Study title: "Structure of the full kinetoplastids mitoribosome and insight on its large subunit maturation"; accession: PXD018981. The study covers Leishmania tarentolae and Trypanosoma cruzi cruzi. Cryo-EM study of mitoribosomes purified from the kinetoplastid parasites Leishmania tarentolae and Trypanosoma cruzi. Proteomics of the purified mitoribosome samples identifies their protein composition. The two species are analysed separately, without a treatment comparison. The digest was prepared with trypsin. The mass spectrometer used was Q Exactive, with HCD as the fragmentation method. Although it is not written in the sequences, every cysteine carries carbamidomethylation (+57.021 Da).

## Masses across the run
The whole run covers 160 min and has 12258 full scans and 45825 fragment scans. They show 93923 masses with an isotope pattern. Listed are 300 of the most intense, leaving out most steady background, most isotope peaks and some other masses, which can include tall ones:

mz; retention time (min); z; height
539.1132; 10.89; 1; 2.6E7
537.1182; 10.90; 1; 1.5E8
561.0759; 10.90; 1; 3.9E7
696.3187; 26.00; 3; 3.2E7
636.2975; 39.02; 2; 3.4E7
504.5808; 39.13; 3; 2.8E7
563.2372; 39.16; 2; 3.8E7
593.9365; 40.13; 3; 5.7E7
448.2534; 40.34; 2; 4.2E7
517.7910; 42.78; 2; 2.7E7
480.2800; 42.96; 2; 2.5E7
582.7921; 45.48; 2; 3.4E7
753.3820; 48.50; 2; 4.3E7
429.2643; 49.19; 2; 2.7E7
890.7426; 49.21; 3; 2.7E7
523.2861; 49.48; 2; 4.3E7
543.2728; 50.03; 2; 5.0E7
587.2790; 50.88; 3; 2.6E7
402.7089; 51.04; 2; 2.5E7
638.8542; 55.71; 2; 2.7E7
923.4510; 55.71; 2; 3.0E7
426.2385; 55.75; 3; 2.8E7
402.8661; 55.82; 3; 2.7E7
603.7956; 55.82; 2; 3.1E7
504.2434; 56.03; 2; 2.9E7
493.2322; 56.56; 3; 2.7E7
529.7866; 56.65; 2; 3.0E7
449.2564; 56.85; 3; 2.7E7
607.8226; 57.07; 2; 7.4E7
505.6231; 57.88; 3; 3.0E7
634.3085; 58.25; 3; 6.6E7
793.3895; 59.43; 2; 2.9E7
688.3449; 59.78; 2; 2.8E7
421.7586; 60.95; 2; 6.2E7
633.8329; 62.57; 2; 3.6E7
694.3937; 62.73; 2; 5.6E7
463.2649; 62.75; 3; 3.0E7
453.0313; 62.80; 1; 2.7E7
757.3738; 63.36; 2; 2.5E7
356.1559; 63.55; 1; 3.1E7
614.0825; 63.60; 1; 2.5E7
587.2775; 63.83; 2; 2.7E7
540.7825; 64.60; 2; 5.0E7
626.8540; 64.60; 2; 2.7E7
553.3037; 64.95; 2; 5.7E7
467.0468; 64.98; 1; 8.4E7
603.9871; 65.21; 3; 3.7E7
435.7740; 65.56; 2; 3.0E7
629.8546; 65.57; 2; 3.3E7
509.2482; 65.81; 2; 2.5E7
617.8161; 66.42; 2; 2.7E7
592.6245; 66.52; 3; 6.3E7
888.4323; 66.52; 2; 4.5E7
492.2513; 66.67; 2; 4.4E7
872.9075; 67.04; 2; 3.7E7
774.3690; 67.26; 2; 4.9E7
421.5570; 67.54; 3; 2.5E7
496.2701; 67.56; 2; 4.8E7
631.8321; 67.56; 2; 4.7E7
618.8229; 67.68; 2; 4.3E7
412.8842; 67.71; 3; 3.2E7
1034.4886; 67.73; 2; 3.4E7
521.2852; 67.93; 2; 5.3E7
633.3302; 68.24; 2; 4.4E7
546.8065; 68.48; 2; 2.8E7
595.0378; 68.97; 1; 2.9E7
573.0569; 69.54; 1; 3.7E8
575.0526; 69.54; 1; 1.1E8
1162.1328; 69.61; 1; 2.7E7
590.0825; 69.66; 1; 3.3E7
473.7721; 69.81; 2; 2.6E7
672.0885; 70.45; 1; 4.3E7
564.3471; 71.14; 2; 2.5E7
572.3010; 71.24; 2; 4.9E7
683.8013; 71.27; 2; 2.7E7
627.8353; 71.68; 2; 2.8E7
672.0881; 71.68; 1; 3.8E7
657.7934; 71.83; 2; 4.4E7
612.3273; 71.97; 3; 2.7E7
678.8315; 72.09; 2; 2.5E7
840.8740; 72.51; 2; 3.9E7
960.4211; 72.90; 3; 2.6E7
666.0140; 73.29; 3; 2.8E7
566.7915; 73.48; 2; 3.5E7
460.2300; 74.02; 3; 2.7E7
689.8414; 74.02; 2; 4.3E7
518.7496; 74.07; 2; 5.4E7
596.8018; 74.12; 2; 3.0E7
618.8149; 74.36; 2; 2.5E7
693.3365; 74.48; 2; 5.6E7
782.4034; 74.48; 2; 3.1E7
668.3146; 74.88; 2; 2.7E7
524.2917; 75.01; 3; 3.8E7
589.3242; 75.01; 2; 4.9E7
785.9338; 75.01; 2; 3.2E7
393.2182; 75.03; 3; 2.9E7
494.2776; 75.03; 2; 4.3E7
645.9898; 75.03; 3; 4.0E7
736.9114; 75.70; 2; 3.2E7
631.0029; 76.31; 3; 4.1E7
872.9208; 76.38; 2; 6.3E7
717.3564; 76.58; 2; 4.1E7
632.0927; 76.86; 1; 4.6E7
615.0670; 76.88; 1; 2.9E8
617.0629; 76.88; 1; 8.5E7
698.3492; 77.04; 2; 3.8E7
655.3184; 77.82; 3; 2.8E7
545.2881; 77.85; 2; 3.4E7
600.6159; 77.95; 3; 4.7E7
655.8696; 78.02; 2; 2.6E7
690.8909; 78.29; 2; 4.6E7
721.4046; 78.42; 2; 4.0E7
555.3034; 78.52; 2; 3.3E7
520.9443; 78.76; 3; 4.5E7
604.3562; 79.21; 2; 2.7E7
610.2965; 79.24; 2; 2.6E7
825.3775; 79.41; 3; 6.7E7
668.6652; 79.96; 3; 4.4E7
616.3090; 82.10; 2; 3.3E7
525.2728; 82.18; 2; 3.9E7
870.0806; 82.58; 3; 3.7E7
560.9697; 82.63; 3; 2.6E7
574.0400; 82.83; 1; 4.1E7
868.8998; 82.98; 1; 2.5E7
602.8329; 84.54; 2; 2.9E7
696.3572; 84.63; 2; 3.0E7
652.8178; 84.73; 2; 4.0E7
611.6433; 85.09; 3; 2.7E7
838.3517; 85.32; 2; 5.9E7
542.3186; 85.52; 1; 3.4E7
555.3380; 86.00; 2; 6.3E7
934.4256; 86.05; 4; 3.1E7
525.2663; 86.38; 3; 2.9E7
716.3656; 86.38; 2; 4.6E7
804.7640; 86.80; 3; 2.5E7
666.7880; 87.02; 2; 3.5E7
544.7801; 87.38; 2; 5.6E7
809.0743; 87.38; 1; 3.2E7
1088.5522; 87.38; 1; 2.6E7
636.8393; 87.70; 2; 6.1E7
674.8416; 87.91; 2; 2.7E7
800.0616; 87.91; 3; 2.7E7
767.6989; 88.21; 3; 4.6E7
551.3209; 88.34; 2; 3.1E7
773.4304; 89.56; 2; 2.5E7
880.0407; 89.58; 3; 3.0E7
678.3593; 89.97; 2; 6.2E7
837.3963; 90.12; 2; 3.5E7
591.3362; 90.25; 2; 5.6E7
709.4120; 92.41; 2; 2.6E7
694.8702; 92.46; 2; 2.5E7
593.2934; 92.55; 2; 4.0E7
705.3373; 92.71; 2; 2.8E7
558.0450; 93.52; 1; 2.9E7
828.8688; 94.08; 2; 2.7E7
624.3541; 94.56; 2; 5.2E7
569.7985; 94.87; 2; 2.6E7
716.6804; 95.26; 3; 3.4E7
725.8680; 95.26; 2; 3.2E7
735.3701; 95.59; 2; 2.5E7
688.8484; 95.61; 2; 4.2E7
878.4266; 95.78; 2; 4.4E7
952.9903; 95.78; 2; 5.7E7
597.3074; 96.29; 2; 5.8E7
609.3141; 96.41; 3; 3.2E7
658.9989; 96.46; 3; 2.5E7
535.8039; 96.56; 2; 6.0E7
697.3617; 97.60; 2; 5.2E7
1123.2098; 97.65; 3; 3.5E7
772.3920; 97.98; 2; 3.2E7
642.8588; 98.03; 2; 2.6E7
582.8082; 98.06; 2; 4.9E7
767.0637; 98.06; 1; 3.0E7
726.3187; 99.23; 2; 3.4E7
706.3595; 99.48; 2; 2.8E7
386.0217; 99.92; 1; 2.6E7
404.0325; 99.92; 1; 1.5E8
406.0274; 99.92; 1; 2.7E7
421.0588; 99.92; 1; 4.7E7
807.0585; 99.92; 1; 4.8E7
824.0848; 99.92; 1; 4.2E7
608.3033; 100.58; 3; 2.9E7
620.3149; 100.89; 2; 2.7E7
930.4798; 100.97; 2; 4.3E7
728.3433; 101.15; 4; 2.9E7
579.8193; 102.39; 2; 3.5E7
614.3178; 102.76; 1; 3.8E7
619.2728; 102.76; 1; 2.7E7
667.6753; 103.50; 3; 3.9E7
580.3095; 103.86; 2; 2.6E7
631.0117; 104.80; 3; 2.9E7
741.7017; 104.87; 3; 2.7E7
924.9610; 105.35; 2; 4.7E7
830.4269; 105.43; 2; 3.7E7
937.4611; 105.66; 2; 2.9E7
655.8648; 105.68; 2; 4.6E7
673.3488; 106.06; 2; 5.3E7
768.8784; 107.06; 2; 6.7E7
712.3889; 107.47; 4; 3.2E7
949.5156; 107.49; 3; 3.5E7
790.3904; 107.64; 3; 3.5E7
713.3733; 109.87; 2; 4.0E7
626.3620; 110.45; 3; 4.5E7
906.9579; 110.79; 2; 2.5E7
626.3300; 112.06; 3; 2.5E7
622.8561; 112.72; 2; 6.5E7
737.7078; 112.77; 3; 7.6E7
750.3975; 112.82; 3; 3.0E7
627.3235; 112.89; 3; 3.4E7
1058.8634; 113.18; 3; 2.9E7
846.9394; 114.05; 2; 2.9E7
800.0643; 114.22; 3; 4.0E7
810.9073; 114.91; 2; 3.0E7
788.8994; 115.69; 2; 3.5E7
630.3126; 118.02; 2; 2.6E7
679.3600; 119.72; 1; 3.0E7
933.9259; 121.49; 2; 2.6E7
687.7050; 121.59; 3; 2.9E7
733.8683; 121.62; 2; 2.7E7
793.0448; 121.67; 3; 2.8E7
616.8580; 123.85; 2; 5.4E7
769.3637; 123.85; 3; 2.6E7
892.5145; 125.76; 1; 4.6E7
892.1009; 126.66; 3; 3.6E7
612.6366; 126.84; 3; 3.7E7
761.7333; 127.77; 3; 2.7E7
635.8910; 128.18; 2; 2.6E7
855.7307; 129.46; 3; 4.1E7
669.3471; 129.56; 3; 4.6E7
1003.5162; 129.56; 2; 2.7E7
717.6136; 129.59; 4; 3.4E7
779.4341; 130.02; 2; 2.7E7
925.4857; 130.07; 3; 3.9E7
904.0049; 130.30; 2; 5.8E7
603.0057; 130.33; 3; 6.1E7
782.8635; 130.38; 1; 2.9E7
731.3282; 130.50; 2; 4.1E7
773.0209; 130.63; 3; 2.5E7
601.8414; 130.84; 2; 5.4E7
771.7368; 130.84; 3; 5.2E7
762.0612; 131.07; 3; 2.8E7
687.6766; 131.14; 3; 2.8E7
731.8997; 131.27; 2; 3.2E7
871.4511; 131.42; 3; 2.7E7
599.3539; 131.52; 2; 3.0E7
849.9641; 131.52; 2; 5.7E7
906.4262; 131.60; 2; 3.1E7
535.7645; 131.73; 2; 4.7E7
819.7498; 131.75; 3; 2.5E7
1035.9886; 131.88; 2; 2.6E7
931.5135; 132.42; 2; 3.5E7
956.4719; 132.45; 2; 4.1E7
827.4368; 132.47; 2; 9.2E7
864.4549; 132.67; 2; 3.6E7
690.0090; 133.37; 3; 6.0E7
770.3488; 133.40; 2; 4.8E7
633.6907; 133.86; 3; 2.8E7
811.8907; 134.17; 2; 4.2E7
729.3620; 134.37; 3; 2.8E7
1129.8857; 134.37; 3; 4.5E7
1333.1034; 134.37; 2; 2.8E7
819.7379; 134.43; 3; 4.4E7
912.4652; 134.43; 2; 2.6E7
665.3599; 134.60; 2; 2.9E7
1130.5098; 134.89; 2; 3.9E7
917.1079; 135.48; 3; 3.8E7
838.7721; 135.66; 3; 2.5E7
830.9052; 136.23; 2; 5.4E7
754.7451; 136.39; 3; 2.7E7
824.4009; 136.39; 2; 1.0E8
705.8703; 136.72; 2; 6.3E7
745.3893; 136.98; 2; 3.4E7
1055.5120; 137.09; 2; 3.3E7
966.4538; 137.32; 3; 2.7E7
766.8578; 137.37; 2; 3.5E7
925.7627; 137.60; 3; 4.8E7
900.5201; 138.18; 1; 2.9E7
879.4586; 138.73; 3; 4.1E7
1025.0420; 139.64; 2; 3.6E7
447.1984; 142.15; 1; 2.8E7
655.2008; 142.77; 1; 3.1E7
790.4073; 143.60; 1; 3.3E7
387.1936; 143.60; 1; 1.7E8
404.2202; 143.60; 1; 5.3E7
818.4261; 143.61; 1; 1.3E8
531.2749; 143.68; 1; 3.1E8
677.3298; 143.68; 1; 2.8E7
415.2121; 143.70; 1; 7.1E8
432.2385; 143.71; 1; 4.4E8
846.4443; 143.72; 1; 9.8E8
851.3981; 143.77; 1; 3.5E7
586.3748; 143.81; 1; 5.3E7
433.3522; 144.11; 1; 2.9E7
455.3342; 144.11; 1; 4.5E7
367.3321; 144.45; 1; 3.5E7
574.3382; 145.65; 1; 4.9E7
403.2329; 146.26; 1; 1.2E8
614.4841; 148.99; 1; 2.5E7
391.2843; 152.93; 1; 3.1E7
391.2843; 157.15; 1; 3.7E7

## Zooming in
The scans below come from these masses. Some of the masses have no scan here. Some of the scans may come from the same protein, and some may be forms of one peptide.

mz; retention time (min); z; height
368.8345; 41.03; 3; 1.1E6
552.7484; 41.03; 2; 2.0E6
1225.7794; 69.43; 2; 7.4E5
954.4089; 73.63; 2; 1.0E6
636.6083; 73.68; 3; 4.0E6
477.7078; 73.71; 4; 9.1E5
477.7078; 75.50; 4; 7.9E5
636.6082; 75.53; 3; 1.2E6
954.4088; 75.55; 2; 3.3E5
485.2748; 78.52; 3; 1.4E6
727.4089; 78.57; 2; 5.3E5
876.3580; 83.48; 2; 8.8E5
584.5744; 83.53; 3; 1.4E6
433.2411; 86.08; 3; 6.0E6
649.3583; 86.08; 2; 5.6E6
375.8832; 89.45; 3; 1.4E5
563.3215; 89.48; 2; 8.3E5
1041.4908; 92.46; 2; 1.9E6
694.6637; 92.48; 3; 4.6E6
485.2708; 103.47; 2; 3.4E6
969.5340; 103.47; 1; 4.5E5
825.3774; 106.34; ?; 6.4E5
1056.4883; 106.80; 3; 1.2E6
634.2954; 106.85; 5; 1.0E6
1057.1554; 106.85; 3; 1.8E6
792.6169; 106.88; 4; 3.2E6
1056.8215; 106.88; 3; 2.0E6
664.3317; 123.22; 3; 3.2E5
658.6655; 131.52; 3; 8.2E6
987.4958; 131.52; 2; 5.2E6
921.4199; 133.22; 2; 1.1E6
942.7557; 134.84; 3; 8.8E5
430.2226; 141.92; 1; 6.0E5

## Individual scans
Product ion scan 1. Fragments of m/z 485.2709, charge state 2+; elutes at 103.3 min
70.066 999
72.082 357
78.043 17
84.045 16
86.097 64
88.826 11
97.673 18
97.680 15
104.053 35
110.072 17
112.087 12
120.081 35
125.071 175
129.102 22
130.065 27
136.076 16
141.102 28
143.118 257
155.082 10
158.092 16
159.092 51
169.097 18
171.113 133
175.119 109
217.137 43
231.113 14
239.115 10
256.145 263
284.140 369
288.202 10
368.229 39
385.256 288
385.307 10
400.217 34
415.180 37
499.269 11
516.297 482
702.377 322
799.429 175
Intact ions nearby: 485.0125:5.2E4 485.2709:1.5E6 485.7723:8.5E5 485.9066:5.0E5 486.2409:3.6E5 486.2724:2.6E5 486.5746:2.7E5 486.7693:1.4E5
Possible sequences:
1. VAPWMPLR (0.99)
Ions assigned: 175.119 (y1), 288.202 (y2), 385.256 (y3), 516.297 (y4), 702.377 (y5), 799.429 (y6), 400.217 (y6++), 171.113 (b2), 158.092 (y1-NH3), 368.229 (y3-NH3), 499.269 (y4-NH3), 143.118 (a2), 141.102 (internal AP-CO), 169.097 (internal AP), 256.145 (internal PW-CO), 284.140 (internal PW), 415.180 (internal PWM), 70.066 (imm. P), 72.082 (imm. V), 86.097 (imm. L/I), 104.053 (imm. M), 112.087 (imm. R-NH3), 159.092 (imm. W)

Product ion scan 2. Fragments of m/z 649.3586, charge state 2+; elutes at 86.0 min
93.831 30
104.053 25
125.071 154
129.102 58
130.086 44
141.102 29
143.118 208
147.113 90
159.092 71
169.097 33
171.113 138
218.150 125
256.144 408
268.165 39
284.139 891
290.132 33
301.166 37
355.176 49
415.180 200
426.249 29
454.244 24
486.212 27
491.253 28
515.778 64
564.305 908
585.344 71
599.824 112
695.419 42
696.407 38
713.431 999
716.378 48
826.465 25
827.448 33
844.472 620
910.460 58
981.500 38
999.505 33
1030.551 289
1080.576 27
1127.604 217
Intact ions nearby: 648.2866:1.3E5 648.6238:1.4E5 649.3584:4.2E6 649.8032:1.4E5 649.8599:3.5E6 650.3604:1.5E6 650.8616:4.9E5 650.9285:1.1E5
Compared with scan 1, the neutral mass is about 328.18 Da heavier. Recurring here: that scan's b2. Shifted by that mass, divided by the ion's charge: scan 1's y3 to 713.431 (y6 here), y4 to 844.472 (y7 here), y5 to 1030.551 (y8 here), y6 to 1127.604 (y9 here), y6++ to 564.305 (y9++ here).
Possible sequences:
1. VAPWMPLREAK (0.99)
Ions assigned: 147.113 (y1), 218.150 (y2), 713.431 (y6), 844.472 (y7), 1030.551 (y8), 515.778 (y8++), 1127.604 (y9), 564.305 (y9++), 599.824 (y10++), 171.113 (b2), 268.165 (b3), 454.244 (b4), 1080.576 (b9), 129.102 (y1-H2O), 130.086 (y1-NH3), 695.419 (y6-H2O), 696.407 (y6-NH3), 826.465 (y7-H2O), 827.448 (y7-NH3), 143.118 (a2), 426.249 (a4), 141.102 (internal AP-CO), 169.097 (internal AP), 256.144 (internal PW-CO), 284.139 (internal PW), 355.176 (internal APW), 415.180 (internal PWM), 104.053 (imm. M), 159.092 (imm. W)

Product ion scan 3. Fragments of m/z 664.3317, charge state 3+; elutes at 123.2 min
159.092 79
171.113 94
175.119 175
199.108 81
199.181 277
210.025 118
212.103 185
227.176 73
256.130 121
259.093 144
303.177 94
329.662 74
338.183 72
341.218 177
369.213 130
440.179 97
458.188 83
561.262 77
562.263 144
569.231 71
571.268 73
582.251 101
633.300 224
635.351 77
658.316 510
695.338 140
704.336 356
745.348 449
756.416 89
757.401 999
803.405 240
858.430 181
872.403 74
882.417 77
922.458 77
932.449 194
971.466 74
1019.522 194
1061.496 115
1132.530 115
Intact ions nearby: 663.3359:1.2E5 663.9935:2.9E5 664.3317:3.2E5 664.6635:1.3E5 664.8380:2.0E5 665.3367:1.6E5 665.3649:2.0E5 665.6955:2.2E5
Possible sequences:
1. TKPM[Oxidation]PDWVPNIIDEYR via the M+1 peak (0.90)
Ions assigned: 175.119 (y1), 338.183 (y2), 582.251 (y4), 695.338 (y5), 922.458 (y7), 1019.522 (y8), 872.403 (b7), 971.466 (b8), 658.316 (precursor-NH3+++), 341.218 (internal NII), 159.092 (imm. W)

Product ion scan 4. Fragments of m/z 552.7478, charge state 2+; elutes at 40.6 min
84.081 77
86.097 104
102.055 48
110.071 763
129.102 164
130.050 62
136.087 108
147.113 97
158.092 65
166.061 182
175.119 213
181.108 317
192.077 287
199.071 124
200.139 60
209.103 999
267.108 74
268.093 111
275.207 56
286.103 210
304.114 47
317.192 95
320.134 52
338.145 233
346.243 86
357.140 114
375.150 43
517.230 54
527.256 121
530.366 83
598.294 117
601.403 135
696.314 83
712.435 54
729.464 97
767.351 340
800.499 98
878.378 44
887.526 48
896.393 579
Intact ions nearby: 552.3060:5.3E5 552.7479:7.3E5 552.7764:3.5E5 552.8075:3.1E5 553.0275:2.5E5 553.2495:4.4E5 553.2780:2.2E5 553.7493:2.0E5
Possible sequences:
1. AHEANEFMR (0.99)
Ions assigned: 175.119 (y1), 696.314 (y5), 767.351 (y6), 896.393 (y7), 517.230 (y8++), 209.103 (b2), 338.145 (b3), 158.092 (y1-NH3), 878.378 (y7-H2O), 320.134 (b3-H2O), 181.108 (a2), 267.108 (internal HE), 102.055 (imm. E), 110.071 (imm. H)

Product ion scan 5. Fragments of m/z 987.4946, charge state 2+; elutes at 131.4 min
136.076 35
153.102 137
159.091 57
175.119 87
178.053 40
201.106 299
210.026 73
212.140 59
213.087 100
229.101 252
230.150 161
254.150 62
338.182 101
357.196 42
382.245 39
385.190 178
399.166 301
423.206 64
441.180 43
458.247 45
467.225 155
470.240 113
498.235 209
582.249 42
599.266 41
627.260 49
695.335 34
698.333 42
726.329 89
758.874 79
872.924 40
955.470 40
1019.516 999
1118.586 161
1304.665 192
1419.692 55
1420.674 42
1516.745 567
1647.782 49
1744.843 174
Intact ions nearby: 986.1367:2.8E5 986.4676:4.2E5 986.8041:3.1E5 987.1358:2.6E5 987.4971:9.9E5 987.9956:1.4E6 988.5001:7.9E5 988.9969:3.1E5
Possible sequences:
1. TKPMPDWVPNIIDEYR (0.99)
Ions assigned: 175.119 (y1), 338.182 (y2), 467.225 (y3), 582.249 (y4), 695.335 (y5), 1019.516 (y8), 1118.586 (y9), 1304.665 (y10), 1419.692 (y11), 1516.745 (y12), 758.874 (y12++), 1647.782 (y13), 1744.843 (y14), 872.924 (y14++), 230.150 (b2), 458.247 (b4), 955.470 (b8), 212.140 (b2-H2O), 201.106 (internal PM-CO), 213.087 (internal PD), 229.101 (internal PM), 357.196 (internal KPM), 399.166 (internal PDW), 441.180 (internal PMPD), 498.235 (internal PDWV), 627.260 (internal PMPDW), 726.329 (internal PMPDWV), 136.076 (imm. Y), 159.091 (imm. W)

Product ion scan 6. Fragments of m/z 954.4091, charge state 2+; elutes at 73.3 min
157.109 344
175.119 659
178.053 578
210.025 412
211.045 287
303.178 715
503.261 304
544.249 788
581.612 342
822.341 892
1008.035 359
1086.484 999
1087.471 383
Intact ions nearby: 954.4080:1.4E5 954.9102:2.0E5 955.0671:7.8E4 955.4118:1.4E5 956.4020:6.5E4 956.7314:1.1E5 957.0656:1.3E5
Possible sequences:
1. RQGSDYDHWMEAEQR (0.90)
Ions assigned: 175.119 (y1), 303.178 (y2), 503.261 (y4), 1086.484 (y8), 544.249 (b5), 822.341 (b7), 157.109 (y1-H2O)

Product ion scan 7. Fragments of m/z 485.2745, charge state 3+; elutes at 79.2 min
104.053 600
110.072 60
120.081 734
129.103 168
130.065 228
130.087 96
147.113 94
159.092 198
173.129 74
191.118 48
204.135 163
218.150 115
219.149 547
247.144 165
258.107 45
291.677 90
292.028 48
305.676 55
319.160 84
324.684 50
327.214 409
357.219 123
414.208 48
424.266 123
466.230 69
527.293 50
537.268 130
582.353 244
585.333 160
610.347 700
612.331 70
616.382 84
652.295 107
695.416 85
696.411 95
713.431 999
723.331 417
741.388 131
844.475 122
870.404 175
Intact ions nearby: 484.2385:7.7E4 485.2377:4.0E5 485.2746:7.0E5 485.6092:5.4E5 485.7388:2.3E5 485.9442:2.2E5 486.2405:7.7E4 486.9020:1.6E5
Relative to scan 2, the neutral mass is about 156.10 Da heavier. The peaks in common include scan 2's y1, y2, y6 and y7. Moved by the same mass: that scan's b2 to 327.214 (b3 here), b3 to 424.266 (b4 here), b4 to 610.347 (b5 here).
Possible sequences:
1. RVAPWMPLREAK (0.99)
Ions assigned: 147.113 (y1), 218.150 (y2), 616.382 (y5), 713.431 (y6), 357.219 (y6++), 844.475 (y7), 327.214 (b3), 424.266 (b4), 610.347 (b5), 305.676 (b5++), 741.388 (b6), 129.103 (y1-H2O), 130.087 (y1-NH3), 695.416 (y6-H2O), 696.411 (y6-NH3), 120.081 (b2-NH3++), 582.353 (a5), 104.053 (imm. M), 159.092 (imm. W)
Looks chimeric with: VFADAFDGK, charge 2, m/z 485.24; its peaks: 204.135 (y2), 247.144 (b2), 319.160 (y3), 466.230 (y4), 537.268 (y5), 652.295 (y6), 723.331 (y7), 870.404 (y8)

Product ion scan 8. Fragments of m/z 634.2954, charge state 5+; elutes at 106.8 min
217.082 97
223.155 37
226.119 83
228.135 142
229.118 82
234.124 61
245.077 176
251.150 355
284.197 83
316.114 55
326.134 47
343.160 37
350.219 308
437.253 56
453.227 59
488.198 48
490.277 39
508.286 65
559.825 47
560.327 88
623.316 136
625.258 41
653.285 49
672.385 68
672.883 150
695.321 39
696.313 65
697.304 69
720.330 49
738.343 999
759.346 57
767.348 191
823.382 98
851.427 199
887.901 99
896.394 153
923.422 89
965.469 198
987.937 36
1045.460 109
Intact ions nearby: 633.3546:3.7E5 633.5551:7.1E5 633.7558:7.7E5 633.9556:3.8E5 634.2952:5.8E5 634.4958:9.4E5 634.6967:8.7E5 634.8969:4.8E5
Relative to scan 4, this peptide measures about 2062.96 Da heavier. The peaks in common include that scan's y5, y6 and y7.
Possible sequences:
1. LHVSADDINLDEAEQQERAHEANEFMR (0.99)
Ions assigned: 453.227 (y3), 696.313 (y5), 767.348 (y6), 896.394 (y7), 695.321 (y11++), 759.346 (y12++), 823.382 (y13++), 887.901 (y14++), 923.422 (y15++), 987.937 (y16++), 1045.460 (y17++), 697.304 (y17+++), 251.150 (b2), 350.219 (b3), 437.253 (b4), 508.286 (b5), 623.316 (b6), 738.343 (b7), 851.427 (b8), 965.469 (b9), 490.277 (b5-H2O), 720.330 (b7-H2O), 223.155 (a2), 217.082 (internal DE-CO), 228.135 (internal IN), 229.118 (internal DI), 245.077 (internal DE), 316.114 (internal DEA), 343.160 (internal DIN)

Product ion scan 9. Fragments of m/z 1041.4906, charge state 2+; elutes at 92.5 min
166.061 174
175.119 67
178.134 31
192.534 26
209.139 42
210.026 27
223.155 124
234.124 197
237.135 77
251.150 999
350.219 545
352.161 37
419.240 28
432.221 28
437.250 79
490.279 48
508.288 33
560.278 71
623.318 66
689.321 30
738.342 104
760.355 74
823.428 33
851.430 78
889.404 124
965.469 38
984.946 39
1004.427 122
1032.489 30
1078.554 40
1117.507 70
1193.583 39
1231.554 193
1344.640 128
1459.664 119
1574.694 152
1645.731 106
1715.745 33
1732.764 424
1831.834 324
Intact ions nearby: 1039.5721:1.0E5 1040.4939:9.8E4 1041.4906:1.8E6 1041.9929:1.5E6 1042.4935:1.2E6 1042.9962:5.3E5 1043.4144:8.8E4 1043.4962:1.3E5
Relative to scan 8, this peptide measures about 1085.47 Da lighter. Recurring here: scan 8's b2, b3, b4, b5, b6, b7, b8 and b9.
Possible sequences:
1. LHVSADDINLDEAEQQER (0.99)
Ions assigned: 175.119 (y1), 432.221 (y3), 560.278 (y4), 689.321 (y5), 760.355 (y6), 889.404 (y7), 1004.427 (y8), 1117.507 (y9), 1231.554 (y10), 1344.640 (y11), 1459.664 (y12), 1574.694 (y13), 1645.731 (y14), 1732.764 (y15), 1831.834 (y16), 984.946 (y17++), 251.150 (b2), 350.219 (b3), 437.250 (b4), 508.288 (b5), 623.318 (b6), 738.342 (b7), 851.430 (b8), 965.469 (b9), 1078.554 (b10), 1193.583 (b11), 1715.745 (y15-NH3), 419.240 (b4-H2O), 490.279 (b5-H2O), 223.155 (a2), 823.428 (a8), 1032.489 (precursor-H2O++), 209.139 (internal HV-CO), 237.135 (internal HV)

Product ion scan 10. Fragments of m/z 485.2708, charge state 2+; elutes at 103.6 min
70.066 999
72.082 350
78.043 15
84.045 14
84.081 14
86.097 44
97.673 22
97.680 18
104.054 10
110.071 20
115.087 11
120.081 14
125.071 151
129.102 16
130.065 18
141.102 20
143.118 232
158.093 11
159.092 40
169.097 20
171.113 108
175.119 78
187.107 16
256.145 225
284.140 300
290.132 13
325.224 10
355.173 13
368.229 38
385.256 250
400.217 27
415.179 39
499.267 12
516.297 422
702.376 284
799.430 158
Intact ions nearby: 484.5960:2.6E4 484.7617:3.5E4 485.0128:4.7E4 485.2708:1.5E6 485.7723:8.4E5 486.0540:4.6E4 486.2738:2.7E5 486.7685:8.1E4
The same precursor as scan 1 and at about the same time. The peaks in common include that scan's b2, y1, y3, y4, y5, y6 and y6++.
Possible sequences:
1. VAPWMPLR (0.99)
Ions assigned: 175.119 (y1), 385.256 (y3), 516.297 (y4), 702.376 (y5), 799.430 (y6), 400.217 (y6++), 171.113 (b2), 158.093 (y1-NH3), 368.229 (y3-NH3), 499.267 (y4-NH3), 143.118 (a2), 141.102 (internal AP-CO), 169.097 (internal AP), 256.145 (internal PW-CO), 284.140 (internal PW), 415.179 (internal PWM), 70.066 (imm. P), 72.082 (imm. V), 86.097 (imm. L/I), 104.054 (imm. M), 159.092 (imm. W)

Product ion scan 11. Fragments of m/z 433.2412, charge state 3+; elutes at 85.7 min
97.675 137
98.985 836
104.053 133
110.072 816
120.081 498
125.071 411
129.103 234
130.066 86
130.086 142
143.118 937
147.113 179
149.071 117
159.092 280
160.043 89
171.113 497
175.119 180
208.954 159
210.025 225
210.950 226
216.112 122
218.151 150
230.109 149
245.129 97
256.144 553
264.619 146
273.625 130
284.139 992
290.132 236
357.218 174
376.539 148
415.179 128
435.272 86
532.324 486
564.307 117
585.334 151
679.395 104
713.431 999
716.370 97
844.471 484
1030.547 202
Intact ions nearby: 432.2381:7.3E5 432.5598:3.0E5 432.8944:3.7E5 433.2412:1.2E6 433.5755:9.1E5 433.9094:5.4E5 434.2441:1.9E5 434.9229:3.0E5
The same neutral mass as scan 2, in a different charge state and at about the same time. The peaks in common include scan 2's b2, y1, y2, y6, y7, y8 and y9++.
Possible sequences:
1. VAPWMPLREAK (0.99)
Ions assigned: 147.113 (y1), 218.151 (y2), 713.431 (y6), 357.218 (y6++), 844.471 (y7), 1030.547 (y8), 564.307 (y9++), 376.539 (y9+++), 171.113 (b2), 129.103 (y1-H2O), 130.086 (y1-NH3), 143.118 (a2), 415.179 (internal PWM), 104.053 (imm. M), 159.092 (imm. W)

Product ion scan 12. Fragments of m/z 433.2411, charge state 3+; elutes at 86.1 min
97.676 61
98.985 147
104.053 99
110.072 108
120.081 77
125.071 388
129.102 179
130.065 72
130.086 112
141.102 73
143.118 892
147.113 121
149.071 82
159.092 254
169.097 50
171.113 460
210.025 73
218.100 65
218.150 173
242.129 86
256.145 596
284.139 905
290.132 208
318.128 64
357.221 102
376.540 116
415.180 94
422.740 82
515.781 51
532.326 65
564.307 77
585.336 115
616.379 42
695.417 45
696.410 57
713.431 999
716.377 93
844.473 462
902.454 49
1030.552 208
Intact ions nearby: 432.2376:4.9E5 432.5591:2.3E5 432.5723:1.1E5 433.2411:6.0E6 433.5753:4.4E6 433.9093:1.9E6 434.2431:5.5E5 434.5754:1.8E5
Same precursor as scan 11 and at about the same time. Recurring here: that scan's y1, y2, y6, y6++, y7, y8, y9++ and y9+++.
Possible sequences:
1. VAPWMPLREAK (0.99)
Ions assigned: 147.113 (y1), 218.150 (y2), 616.379 (y5), 713.431 (y6), 357.221 (y6++), 844.473 (y7), 422.740 (y7++), 1030.552 (y8), 515.781 (y8++), 564.307 (y9++), 376.540 (y9+++), 171.113 (b2), 129.102 (y1-H2O), 130.086 (y1-NH3), 695.417 (y6-H2O), 696.410 (y6-NH3), 143.118 (a2), 141.102 (internal AP-CO), 169.097 (internal AP), 256.145 (internal PW-CO), 284.139 (internal PW), 290.132 (internal WM-CO), 318.128 (internal WM), 415.180 (internal PWM), 104.053 (imm. M), 159.092 (imm. W)

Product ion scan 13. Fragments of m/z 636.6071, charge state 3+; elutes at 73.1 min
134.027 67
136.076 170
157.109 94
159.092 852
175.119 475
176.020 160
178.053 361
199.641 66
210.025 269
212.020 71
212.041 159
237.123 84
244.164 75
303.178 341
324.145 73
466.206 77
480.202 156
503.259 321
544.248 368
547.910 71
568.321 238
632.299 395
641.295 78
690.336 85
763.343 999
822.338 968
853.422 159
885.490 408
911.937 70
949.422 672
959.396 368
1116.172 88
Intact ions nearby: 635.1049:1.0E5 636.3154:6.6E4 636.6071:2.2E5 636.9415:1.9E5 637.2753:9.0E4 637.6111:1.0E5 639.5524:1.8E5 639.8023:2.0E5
The same neutral mass as scan 6, in a different charge state and at about the same time. Shared peaks include that scan's b5, b7, y1, y2 and y4.
Possible sequences:
1. RQGSDYDHWMEAEQR (0.99)
Ions assigned: 175.119 (y1), 303.178 (y2), 503.259 (y4), 632.299 (y5), 763.343 (y6), 949.422 (y7), 544.248 (b5), 822.338 (b7), 959.396 (b8), 480.202 (b8++), 157.109 (y1-H2O), 466.206 (y7-H2O++), 324.145 (internal HW), 136.076 (imm. Y), 159.092 (imm. W)

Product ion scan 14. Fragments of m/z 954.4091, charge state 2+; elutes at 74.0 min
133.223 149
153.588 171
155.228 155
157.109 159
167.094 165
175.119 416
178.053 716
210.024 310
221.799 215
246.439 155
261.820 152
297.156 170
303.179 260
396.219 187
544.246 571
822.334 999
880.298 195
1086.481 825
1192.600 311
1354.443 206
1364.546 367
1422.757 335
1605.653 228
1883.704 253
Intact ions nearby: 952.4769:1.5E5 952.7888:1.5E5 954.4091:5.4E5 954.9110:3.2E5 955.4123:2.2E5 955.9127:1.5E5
Same precursor as scan 6. Recurring here: scan 6's b5, b7, y1, y2 and y8.
Possible sequences:
1. RQGSDYDHWMEAEQR (0.90)
Ions assigned: 175.119 (y1), 303.179 (y2), 1086.481 (y8), 1364.546 (y10), 544.246 (b5), 822.334 (b7), 1605.653 (b13), 157.109 (y1-H2O)

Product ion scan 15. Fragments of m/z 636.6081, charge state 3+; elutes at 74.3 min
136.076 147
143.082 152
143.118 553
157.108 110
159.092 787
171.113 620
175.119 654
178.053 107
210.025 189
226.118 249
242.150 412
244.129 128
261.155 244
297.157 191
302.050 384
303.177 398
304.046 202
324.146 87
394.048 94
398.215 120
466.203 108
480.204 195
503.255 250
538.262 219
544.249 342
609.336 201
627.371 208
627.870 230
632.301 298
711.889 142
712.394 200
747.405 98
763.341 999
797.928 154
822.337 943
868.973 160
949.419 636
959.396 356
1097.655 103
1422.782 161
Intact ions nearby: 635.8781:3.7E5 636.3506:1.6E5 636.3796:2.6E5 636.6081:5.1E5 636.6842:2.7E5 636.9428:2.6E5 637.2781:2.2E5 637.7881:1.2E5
The same neutral mass as scan 6, in a different charge state. Shared peaks include scan 6's b5, b7, y1, y2 and y4.
Possible sequences:
1. RQGSDYDHWMEAEQR (0.99)
Ions assigned: 175.119 (y1), 303.177 (y2), 503.255 (y4), 632.301 (y5), 763.341 (y6), 949.419 (y7), 544.249 (b5), 822.337 (b7), 959.396 (b8), 480.204 (b8++), 157.108 (y1-H2O), 466.203 (y7-H2O++), 324.146 (internal HW), 136.076 (imm. Y), 159.092 (imm. W)

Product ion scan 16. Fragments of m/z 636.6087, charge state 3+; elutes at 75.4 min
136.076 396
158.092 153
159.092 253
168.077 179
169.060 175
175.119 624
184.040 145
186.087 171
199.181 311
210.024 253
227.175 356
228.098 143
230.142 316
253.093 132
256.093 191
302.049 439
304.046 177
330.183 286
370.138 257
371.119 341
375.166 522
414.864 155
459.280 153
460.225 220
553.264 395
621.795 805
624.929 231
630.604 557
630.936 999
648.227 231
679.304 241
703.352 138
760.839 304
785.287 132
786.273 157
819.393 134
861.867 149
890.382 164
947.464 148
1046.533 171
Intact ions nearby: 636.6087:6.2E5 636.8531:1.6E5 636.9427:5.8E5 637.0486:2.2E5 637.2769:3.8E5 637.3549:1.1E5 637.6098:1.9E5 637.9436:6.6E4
Possible sequences:
1. QGSDYDHWMEAEQRR (0.99)
Ions assigned: 175.119 (y1), 459.280 (y3), 230.142 (y3++), 330.183 (y5++), 460.225 (y7++), 553.264 (y8++), 621.795 (y9++), 679.304 (y10++), 760.839 (y11++), 861.867 (y13++), 890.382 (y14++), 186.087 (b2), 168.077 (b2-H2O), 169.060 (b2-NH3), 256.093 (b3-NH3), 370.138 (b4-H2O), 371.119 (b4-NH3), 648.227 (b6-H2O), 785.287 (b7-H2O), 786.273 (b7-NH3), 158.092 (a2), 630.604 (precursor-H2O+++), 630.936 (precursor-NH3+++), 253.093 (internal DH), 136.076 (imm. Y), 159.092 (imm. W)

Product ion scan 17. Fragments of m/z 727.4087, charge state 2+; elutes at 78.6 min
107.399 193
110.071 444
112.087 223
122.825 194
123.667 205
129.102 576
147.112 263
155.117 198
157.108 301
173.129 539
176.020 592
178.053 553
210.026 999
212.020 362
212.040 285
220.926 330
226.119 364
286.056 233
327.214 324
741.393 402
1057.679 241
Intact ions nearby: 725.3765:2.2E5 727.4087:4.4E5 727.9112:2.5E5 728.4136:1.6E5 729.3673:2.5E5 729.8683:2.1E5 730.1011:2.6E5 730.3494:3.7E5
Same neutral mass as scan 7, at another charge. Shared peaks include scan 7's b3, b6 and y1.
Possible sequences:
1. RVAPWMPLREAK (0.90)
Ions assigned: 147.112 (y1), 327.214 (b3), 741.393 (b6), 129.102 (y1-H2O), 112.087 (imm. R-NH3)

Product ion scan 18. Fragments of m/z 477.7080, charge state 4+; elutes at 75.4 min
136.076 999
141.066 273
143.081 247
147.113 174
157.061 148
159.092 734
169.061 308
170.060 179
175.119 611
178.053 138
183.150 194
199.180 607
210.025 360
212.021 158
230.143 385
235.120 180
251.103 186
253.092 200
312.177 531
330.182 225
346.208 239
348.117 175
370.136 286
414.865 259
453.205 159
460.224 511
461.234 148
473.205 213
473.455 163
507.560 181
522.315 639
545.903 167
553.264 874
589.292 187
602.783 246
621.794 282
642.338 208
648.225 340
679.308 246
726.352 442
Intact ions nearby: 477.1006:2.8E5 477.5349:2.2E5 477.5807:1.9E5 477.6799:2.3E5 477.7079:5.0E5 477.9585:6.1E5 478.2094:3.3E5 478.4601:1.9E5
Same neutral mass as scan 16, in a different charge state and at about the same time. The peaks in common include scan 16's y1, y3++, y5++, y7++, y8++, y9++ and y10++.
Possible sequences:
1. QGSDYDHWMEAEQRR (0.99)
Ions assigned: 175.119 (y1), 230.143 (y3++), 330.182 (y5++), 460.224 (y7++), 553.264 (y8++), 621.794 (y9++), 414.865 (y9+++), 679.308 (y10++), 453.205 (y10+++), 507.560 (y11+++), 545.903 (y12+++), 642.338 (y5-NH3), 169.061 (b2-NH3), 370.136 (b4-H2O), 648.225 (b6-H2O), 473.205 (precursor-H2O++++), 473.455 (precursor-NH3++++), 253.092 (internal DH), 136.076 (imm. Y), 159.092 (imm. W)
Looks chimeric with: LLDSYLHQDAGAK, charge 3, m/z 477.58; its peaks: 147.113 (y1), 346.208 (y4), 461.234 (y5), 589.292 (y6), 726.352 (y7)

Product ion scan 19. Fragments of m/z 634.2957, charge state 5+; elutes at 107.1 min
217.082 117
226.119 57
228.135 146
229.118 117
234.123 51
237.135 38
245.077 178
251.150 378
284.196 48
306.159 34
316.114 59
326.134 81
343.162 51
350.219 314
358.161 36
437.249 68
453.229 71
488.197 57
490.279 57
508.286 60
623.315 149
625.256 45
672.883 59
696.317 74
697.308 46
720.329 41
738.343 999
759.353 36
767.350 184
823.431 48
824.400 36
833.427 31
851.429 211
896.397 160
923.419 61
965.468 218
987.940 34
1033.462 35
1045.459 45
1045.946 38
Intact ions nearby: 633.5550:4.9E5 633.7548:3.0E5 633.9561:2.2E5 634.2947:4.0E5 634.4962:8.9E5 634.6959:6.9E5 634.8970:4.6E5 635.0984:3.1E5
Same precursor as scan 8 and at about the same time. Recurring here: scan 8's y5, y6, y7, y12++, y15++, y16++, y17++ and y17+++.
Possible sequences:
1. LHVSADDINLDEAEQQERAHEANEFMR (0.99)
Ions assigned: 306.159 (y2), 453.229 (y3), 696.317 (y5), 767.350 (y6), 896.397 (y7), 1033.462 (y8), 759.353 (y12++), 923.419 (y15++), 987.940 (y16++), 1045.459 (y17++), 697.308 (y17+++), 251.150 (b2), 350.219 (b3), 437.249 (b4), 508.286 (b5), 623.315 (b6), 738.343 (b7), 851.429 (b8), 965.468 (b9), 490.279 (b5-H2O), 720.329 (b7-H2O), 833.427 (b8-H2O), 823.431 (a8), 217.082 (internal DE-CO), 228.135 (internal IN), 229.118 (internal DI), 237.135 (internal HV), 245.077 (internal DE), 316.114 (internal DEA), 343.162 (internal DIN), 358.161 (internal LDE)

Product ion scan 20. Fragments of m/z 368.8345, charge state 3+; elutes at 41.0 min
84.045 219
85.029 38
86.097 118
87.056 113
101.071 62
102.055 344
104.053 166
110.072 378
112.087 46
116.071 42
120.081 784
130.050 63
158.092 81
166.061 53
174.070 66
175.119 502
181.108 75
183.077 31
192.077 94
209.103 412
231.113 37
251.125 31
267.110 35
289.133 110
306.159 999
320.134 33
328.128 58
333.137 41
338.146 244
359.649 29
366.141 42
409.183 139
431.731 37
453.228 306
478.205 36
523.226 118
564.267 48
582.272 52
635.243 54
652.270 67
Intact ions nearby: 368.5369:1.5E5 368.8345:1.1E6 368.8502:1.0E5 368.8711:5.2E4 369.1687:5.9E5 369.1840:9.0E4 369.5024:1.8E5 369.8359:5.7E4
Same neutral mass as scan 4, at another charge and at about the same time. Recurring here: that scan's b2, b3 and y1.
Possible sequences:
1. AHEANEFMR (0.99)
Ions assigned: 175.119 (y1), 306.159 (y2), 453.228 (y3), 582.272 (y4), 209.103 (b2), 338.146 (b3), 409.183 (b4), 523.226 (b5), 652.270 (b6), 158.092 (y1-NH3), 289.133 (y2-NH3), 320.134 (b3-H2O), 635.243 (b6-NH3), 181.108 (a2), 267.110 (internal HE), 84.045 (imm. E-H2O), 87.056 (imm. N), 102.055 (imm. E), 104.053 (imm. M), 110.072 (imm. H), 112.087 (imm. R-NH3), 120.081 (imm. F)

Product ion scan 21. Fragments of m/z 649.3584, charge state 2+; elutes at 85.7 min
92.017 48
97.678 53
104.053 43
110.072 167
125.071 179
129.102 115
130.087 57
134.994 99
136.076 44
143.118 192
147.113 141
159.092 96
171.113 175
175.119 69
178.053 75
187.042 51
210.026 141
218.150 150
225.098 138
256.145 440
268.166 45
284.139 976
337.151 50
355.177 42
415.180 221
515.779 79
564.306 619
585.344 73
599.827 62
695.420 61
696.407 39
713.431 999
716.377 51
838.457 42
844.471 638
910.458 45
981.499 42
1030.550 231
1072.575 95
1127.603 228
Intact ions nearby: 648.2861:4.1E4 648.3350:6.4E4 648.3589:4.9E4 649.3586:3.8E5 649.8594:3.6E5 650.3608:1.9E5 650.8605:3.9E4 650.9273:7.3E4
Same precursor as scan 2 and at about the same time. Shared peaks include that scan's y2, y6, y7, y8, y8++, y9, y9++ and y10++.
Possible sequences:
1. VAPWMPLREAK (0.99)
Ions assigned: 147.113 (y1), 218.150 (y2), 713.431 (y6), 844.471 (y7), 1030.550 (y8), 515.779 (y8++), 1127.603 (y9), 564.306 (y9++), 599.827 (y10++), 171.113 (b2), 268.166 (b3), 129.102 (y1-H2O), 130.087 (y1-NH3), 695.420 (y6-H2O), 696.407 (y6-NH3), 143.118 (a2), 256.145 (internal PW-CO), 284.139 (internal PW), 355.177 (internal APW), 415.180 (internal PWM), 104.053 (imm. M), 159.092 (imm. W)

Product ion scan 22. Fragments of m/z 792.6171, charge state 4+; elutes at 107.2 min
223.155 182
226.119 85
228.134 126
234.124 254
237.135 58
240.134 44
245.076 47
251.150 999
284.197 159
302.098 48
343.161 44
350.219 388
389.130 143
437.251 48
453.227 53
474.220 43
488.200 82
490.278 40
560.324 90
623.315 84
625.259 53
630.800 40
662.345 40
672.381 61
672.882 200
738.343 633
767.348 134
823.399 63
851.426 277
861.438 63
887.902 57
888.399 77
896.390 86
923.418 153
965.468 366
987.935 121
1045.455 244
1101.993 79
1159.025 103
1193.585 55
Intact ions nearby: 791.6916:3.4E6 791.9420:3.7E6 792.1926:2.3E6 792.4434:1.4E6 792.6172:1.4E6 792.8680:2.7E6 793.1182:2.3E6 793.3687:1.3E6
Same neutral mass as scan 8, in a different charge state and at about the same time. Shared peaks include that scan's b9, y3, y6, y7, y14++, y15++, y16++ and y17++.
Possible sequences:
1. LHVSADDINLDEAEQQERAHEANEFMR (0.99)
Ions assigned: 453.227 (y3), 767.348 (y6), 896.390 (y7), 630.800 (y10++), 887.902 (y14++), 923.418 (y15++), 987.935 (y16++), 1045.455 (y17++), 1101.993 (y18++), 1159.025 (y19++), 251.150 (b2), 350.219 (b3), 437.251 (b4), 623.315 (b6), 738.343 (b7), 851.426 (b8), 965.468 (b9), 1193.585 (b11), 490.278 (b5-H2O), 223.155 (a2), 228.134 (internal IN), 237.135 (internal HV), 245.076 (internal DE), 302.098 (internal ADD), 343.161 (internal DIN), 389.130 (internal SADD), 888.399 (y14++ 13C)

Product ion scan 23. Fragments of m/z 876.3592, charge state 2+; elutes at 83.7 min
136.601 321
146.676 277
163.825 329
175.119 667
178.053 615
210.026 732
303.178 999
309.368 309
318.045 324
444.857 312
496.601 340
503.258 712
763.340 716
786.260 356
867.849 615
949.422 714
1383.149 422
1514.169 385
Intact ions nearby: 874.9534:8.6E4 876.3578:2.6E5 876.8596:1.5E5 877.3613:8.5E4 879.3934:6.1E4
Against scan 13, this peptide measures about 156.10 Da lighter. Shared peaks include scan 13's y1, y2, y4, y6 and y7.
Possible sequences:
1. QGSDYDHWMEAEQR (0.90)
Ions assigned: 175.119 (y1), 303.178 (y2), 503.258 (y4), 763.340 (y6), 949.422 (y7), 867.849 (precursor-NH3++)

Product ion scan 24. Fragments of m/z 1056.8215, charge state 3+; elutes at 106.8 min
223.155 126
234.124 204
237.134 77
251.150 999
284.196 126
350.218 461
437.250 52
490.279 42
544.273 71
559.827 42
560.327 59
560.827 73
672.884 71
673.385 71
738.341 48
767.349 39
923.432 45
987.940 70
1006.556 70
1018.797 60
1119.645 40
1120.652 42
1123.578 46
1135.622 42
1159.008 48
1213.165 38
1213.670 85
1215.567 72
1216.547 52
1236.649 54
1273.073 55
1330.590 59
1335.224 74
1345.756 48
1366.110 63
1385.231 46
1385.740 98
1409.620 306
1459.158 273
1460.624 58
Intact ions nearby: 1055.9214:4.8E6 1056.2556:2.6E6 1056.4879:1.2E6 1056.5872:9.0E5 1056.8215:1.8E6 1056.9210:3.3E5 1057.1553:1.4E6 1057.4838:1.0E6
Possible sequences:
1. LHVSADDINLDEAEQQERAHEANEFMR via the M+1 peak (0.90)
Ions assigned: 767.349 (y6), 923.432 (y15++), 987.940 (y16++), 1159.008 (y19++), 1215.567 (y20++), 1273.073 (y21++), 1330.590 (y22++), 1366.110 (y23++), 1409.620 (y24++), 1459.158 (y25++), 1018.797 (y26+++), 251.150 (b2), 350.218 (b3), 437.250 (b4), 738.341 (b7), 490.279 (b5-H2O), 223.155 (a2), 237.134 (internal HV)

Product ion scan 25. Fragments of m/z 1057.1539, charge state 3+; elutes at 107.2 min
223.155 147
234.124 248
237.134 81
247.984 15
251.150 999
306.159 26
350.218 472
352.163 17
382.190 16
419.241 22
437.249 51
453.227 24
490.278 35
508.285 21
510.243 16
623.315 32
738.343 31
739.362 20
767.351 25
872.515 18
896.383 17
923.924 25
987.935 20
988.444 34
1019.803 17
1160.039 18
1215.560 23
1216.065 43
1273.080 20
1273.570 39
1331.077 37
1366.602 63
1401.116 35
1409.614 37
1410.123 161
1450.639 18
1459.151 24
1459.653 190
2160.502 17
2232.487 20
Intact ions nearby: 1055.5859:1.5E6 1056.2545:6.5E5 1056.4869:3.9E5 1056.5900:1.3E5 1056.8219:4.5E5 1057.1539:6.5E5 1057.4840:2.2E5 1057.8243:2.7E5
Possible sequences:
1. LHVSADDIN[Deamidated]LDEAEQQERAHEANEFMR via the M+1 peak (0.40)
2. LHVSADDINLDEAEQQ[Deamidated]ERAHEANEFMR via the M+1 peak (0.20)
3. LHVSADDINLDEAEQ[Deamidated]QERAHEANEFMR via the M+1 peak (0.20)
4. LHVSADDINLDEAEQQERAHEANEFMR via the M+2 peak (0.10)
The extra dalton could be deamidation or an isotope peak.
Ions assigned, assuming the first: 306.159 (y2), 453.227 (y3), 767.351 (y6), 896.383 (y7), 987.935 (y16++), 1216.065 (y20++), 1273.570 (y21++), 1331.077 (y22++), 1366.602 (y23++), 1410.123 (y24++), 1459.653 (y25++), 251.150 (b2), 350.218 (b3), 437.249 (b4), 508.285 (b5), 623.315 (b6), 738.343 (b7), 1401.116 (y24-H2O++), 1450.639 (y25-H2O++), 419.241 (b4-H2O), 490.278 (b5-H2O), 223.155 (a2), 237.134 (internal HV), 988.444 (y16++ 13C)

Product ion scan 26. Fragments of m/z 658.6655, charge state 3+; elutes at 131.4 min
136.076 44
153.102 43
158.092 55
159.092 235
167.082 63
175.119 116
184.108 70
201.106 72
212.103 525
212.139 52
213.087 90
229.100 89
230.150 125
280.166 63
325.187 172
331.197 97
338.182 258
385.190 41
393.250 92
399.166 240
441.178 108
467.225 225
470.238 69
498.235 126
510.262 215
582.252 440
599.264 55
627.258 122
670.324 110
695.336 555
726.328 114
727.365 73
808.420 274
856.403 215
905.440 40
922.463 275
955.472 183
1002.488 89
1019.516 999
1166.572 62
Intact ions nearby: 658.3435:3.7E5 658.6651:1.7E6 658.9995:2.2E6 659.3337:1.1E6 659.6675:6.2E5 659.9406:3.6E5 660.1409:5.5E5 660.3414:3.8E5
Same neutral mass as scan 5, at another charge and at about the same time. The peaks in common include that scan's b2, b8, y1, y2, y3, y4, y5 and y8.
Possible sequences:
1. TKPMPDWVPNIIDEYR (0.99)
Ions assigned: 175.119 (y1), 338.182 (y2), 467.225 (y3), 582.252 (y4), 695.336 (y5), 808.420 (y6), 922.463 (y7), 1019.516 (y8), 510.262 (y8++), 230.150 (b2), 670.324 (b6), 856.403 (b7), 955.472 (b8), 1166.572 (b10), 158.092 (y1-NH3), 905.440 (y7-NH3), 1002.488 (y8-NH3), 212.139 (b2-H2O), 184.108 (internal PN-CO), 201.106 (internal PM-CO), 212.103 (internal PN), 213.087 (internal PD), 229.100 (internal PM), 325.187 (internal PNI), 399.166 (internal PDW), 441.178 (internal PMPD), 498.235 (internal PDWV), 627.258 (internal PMPDW), 726.328 (internal PMPDWV), 136.076 (imm. Y), 159.092 (imm. W)

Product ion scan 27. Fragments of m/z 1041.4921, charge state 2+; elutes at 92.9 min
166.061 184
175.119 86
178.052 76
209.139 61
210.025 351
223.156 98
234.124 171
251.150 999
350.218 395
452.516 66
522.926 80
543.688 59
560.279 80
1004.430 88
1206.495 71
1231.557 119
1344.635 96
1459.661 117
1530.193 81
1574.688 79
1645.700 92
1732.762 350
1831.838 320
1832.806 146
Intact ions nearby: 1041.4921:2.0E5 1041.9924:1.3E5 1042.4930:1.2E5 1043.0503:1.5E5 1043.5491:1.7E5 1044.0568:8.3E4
The same precursor as scan 9 and at about the same time. The peaks in common include scan 9's y4, y8, y10, y11, y12, y13, y15 and y16.
Possible sequences:
1. LHVSADDINLDEAEQQER (0.99)
Ions assigned: 175.119 (y1), 560.279 (y4), 1004.430 (y8), 1231.557 (y10), 1344.635 (y11), 1459.661 (y12), 1574.688 (y13), 1732.762 (y15), 1831.838 (y16), 251.150 (b2), 350.218 (b3), 223.156 (a2)

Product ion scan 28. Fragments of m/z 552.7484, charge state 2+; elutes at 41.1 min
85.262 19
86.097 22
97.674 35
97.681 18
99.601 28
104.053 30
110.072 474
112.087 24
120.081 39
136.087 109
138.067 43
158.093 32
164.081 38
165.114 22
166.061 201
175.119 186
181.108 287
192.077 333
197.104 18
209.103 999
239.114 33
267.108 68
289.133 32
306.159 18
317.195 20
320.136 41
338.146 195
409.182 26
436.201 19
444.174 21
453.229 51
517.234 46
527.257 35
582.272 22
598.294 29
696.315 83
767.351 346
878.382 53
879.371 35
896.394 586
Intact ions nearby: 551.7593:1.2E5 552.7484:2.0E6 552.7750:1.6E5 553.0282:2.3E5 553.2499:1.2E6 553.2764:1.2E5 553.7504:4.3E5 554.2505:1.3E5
The same neutral mass as scan 20, at another charge and at about the same time. Recurring here: that scan's b2, b3, b4, y1, y2, y3 and y4.
Possible sequences:
1. AHEANEFMR (0.99)
Ions assigned: 175.119 (y1), 306.159 (y2), 453.229 (y3), 582.272 (y4), 696.315 (y5), 767.351 (y6), 896.394 (y7), 517.234 (y8++), 209.103 (b2), 338.146 (b3), 409.182 (b4), 158.093 (y1-NH3), 289.133 (y2-NH3), 436.201 (y3-NH3), 878.382 (y7-H2O), 879.371 (y7-NH3), 320.136 (b3-H2O), 181.108 (a2), 239.114 (internal HE-CO), 267.108 (internal HE), 444.174 (internal EANE), 104.053 (imm. M), 110.072 (imm. H), 112.087 (imm. R-NH3), 120.081 (imm. F)

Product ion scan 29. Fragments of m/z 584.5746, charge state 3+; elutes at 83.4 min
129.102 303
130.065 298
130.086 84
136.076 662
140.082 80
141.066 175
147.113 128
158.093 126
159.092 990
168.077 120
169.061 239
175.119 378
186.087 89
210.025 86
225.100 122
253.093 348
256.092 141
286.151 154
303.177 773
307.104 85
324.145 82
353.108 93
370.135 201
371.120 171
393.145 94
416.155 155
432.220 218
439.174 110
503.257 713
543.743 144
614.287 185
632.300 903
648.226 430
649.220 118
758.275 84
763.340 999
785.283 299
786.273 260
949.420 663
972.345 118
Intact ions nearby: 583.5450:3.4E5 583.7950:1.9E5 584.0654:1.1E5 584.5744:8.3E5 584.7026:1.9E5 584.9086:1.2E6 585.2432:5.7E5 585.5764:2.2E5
Same neutral mass as scan 23, in a different charge state and at about the same time. Shared peaks include scan 23's y1, y2, y4, y6 and y7.
Possible sequences:
1. QGSDYDHWMEAEQR (0.99)
Ions assigned: 175.119 (y1), 303.177 (y2), 432.220 (y3), 503.257 (y4), 632.300 (y5), 763.340 (y6), 949.420 (y7), 543.743 (y8++), 186.087 (b2), 286.151 (y2-NH3), 614.287 (y5-H2O), 168.077 (b2-H2O), 169.061 (b2-NH3), 256.092 (b3-NH3), 370.135 (b4-H2O), 371.120 (b4-NH3), 648.226 (b6-H2O), 785.283 (b7-H2O), 786.273 (b7-NH3), 393.145 (b7-H2O++), 972.345 (b8-NH3), 158.093 (a2), 225.100 (internal DH-CO), 253.093 (internal DH), 324.145 (internal HW), 416.155 (internal YDH), 439.174 (internal DHW), 136.076 (imm. Y), 159.092 (imm. W)

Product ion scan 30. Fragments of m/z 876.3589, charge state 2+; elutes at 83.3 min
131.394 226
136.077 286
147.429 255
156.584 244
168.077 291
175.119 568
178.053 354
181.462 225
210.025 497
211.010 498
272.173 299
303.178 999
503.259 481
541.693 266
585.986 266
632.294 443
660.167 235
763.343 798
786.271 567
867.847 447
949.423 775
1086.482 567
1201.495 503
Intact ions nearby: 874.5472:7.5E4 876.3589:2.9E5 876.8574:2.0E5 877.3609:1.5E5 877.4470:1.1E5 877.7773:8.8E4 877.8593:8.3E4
The same precursor as scan 23 and at about the same time. Recurring here: that scan's y1, y2, y4, y6 and y7.
Possible sequences:
1. QGSDYDHWMEAEQR (0.99)
Ions assigned: 175.119 (y1), 303.178 (y2), 503.259 (y4), 632.294 (y5), 763.343 (y6), 949.423 (y7), 1086.482 (y8), 1201.495 (y9), 168.077 (b2-H2O), 786.271 (b7-NH3), 867.847 (precursor-NH3++), 136.077 (imm. Y)

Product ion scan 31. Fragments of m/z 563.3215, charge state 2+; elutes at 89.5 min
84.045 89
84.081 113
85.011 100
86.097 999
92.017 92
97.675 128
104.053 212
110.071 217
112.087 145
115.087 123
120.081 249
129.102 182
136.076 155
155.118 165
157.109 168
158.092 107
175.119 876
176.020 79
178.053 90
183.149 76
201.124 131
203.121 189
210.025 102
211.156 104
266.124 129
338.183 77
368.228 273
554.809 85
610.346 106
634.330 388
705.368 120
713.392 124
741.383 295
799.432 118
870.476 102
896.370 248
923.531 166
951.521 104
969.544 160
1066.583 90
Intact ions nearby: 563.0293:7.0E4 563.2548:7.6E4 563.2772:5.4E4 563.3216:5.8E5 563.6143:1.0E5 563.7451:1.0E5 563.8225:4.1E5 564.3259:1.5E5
Possible sequences:
1. RVAPWMPLR (0.99)
Ions assigned: 175.119 (y1), 799.432 (y6), 870.476 (y7), 969.544 (y8), 610.346 (b5), 741.383 (b6), 951.521 (b8), 157.109 (y1-H2O), 158.092 (y1-NH3), 368.228 (y3-NH3), 713.392 (a6), 923.531 (a8), 554.809 (precursor-NH3++), 86.097 (imm. L/I), 104.053 (imm. M), 112.087 (imm. R-NH3)

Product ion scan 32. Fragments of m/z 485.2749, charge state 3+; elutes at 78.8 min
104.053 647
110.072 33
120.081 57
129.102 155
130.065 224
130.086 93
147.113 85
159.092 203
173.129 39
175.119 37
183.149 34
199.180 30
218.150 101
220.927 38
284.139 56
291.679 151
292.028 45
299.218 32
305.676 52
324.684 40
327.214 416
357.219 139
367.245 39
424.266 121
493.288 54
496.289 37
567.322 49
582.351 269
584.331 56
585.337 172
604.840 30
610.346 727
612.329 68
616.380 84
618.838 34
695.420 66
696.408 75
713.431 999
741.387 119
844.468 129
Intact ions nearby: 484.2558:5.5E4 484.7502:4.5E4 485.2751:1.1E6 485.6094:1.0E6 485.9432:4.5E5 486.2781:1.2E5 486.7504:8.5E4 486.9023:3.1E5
Same neutral mass as scan 17, at another charge and at about the same time. Shared peaks include scan 17's b3, b6 and y1.
Possible sequences:
1. RVAPWMPLREAK (0.99)
Ions assigned: 147.113 (y1), 218.150 (y2), 616.380 (y5), 713.431 (y6), 357.219 (y6++), 844.468 (y7), 327.214 (b3), 424.266 (b4), 610.346 (b5), 305.676 (b5++), 741.387 (b6), 618.838 (b10++), 129.102 (y1-H2O), 130.086 (y1-NH3), 695.420 (y6-H2O), 696.408 (y6-NH3), 120.081 (b2-NH3++), 299.218 (a3), 582.351 (a5), 284.139 (internal PW), 367.245 (internal PLR), 496.289 (internal PLRE), 567.322 (internal PLREA), 104.053 (imm. M), 159.092 (imm. W)

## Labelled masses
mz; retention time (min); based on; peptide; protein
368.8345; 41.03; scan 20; AHEANEFMR; tRNA/rRNA methyltransferase SpoU type domain-containing protein (A0A640KZ34)
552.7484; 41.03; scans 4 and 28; AHEANEFMR; tRNA/rRNA methyltransferase SpoU type domain-containing protein (A0A640KZ34)
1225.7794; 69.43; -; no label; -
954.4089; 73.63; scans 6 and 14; RQGSDYDHWMEAEQR; tRNA/rRNA methyltransferase SpoU type domain-containing protein (A0A640KZ34)
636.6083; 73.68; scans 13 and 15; RQGSDYDHWMEAEQR; tRNA/rRNA methyltransferase SpoU type domain-containing protein (A0A640KZ34)
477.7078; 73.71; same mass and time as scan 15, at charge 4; RQGSDYDHWMEAEQR; tRNA/rRNA methyltransferase SpoU type domain-containing protein (A0A640KZ34)
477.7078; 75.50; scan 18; QGSDYDHWMEAEQRR; tRNA/rRNA methyltransferase SpoU type domain-containing protein (A0A640KZ34)
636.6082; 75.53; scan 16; QGSDYDHWMEAEQRR; tRNA/rRNA methyltransferase SpoU type domain-containing protein (A0A640KZ34)
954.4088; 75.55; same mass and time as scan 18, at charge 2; QGSDYDHWMEAEQRR; tRNA/rRNA methyltransferase SpoU type domain-containing protein (A0A640KZ34)
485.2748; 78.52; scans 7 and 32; RVAPWMPLREAK; tRNA/rRNA methyltransferase SpoU type domain-containing protein (A0A640KZ34)
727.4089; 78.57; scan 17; RVAPWMPLREAK; tRNA/rRNA methyltransferase SpoU type domain-containing protein (A0A640KZ34)
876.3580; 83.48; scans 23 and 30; QGSDYDHWMEAEQR; tRNA/rRNA methyltransferase SpoU type domain-containing protein (A0A640KZ34)
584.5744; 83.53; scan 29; QGSDYDHWMEAEQR; tRNA/rRNA methyltransferase SpoU type domain-containing protein (A0A640KZ34)
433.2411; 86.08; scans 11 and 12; VAPWMPLREAK; tRNA/rRNA methyltransferase SpoU type domain-containing protein (A0A640KZ34)
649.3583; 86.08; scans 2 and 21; VAPWMPLREAK; tRNA/rRNA methyltransferase SpoU type domain-containing protein (A0A640KZ34)
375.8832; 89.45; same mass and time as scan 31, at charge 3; RVAPWMPLR; tRNA/rRNA methyltransferase SpoU type domain-containing protein (A0A640KZ34)
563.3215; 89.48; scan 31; RVAPWMPLR; tRNA/rRNA methyltransferase SpoU type domain-containing protein (A0A640KZ34)
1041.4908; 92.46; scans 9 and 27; LHVSADDINLDEAEQQER; tRNA/rRNA methyltransferase SpoU type domain-containing protein (A0A640KZ34)
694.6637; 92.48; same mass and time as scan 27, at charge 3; LHVSADDINLDEAEQQER; tRNA/rRNA methyltransferase SpoU type domain-containing protein (A0A640KZ34)
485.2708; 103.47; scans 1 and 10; VAPWMPLR; tRNA/rRNA methyltransferase SpoU type domain-containing protein (A0A640KZ34)
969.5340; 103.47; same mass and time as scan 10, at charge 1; VAPWMPLR; tRNA/rRNA methyltransferase SpoU type domain-containing protein (A0A640KZ34)
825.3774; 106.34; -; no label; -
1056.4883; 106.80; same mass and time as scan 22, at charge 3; LHVSADDINLDEAEQQERAHEANEFMR; tRNA/rRNA methyltransferase SpoU type domain-containing protein (A0A640KZ34)
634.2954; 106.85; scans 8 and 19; LHVSADDINLDEAEQQERAHEANEFMR; tRNA/rRNA methyltransferase SpoU type domain-containing protein (A0A640KZ34)
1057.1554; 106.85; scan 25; LHVSADDIN[Deamidated]LDEAEQQERAHEANEFMR via the M+1 peak (uncertain); tRNA/rRNA methyltransferase SpoU type domain-containing protein (A0A640KZ34)
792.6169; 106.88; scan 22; LHVSADDINLDEAEQQERAHEANEFMR; tRNA/rRNA methyltransferase SpoU type domain-containing protein (A0A640KZ34)
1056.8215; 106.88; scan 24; LHVSADDINLDEAEQQERAHEANEFMR via the M+1 peak; tRNA/rRNA methyltransferase SpoU type domain-containing protein (A0A640KZ34)
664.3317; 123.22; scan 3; TKPM[Oxidation]PDWVPNIIDEYR via the M+1 peak; tRNA/rRNA methyltransferase SpoU type domain-containing protein (A0A640KZ34)
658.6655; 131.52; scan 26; TKPMPDWVPNIIDEYR; tRNA/rRNA methyltransferase SpoU type domain-containing protein (A0A640KZ34)
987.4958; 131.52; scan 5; TKPMPDWVPNIIDEYR; tRNA/rRNA methyltransferase SpoU type domain-containing protein (A0A640KZ34)
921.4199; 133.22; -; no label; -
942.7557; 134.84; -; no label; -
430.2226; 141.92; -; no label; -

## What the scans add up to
- Scans 1, 2, 3, 4, 5, 6, 7, 8, 9, 10, 11, 12, 13, 14, 15, 16, 17, 18, 19, 20, 21, 22, 23, 24, 25, 26, 27, 28, 29, 30, 31 and 32: 11 peptides of tRNA/rRNA methyltransferase SpoU type domain-containing protein (LtaPh_3529100, A0A640KZ34). These scans cover residues 585-611, 618-633 and 645-672 of its 695 residues.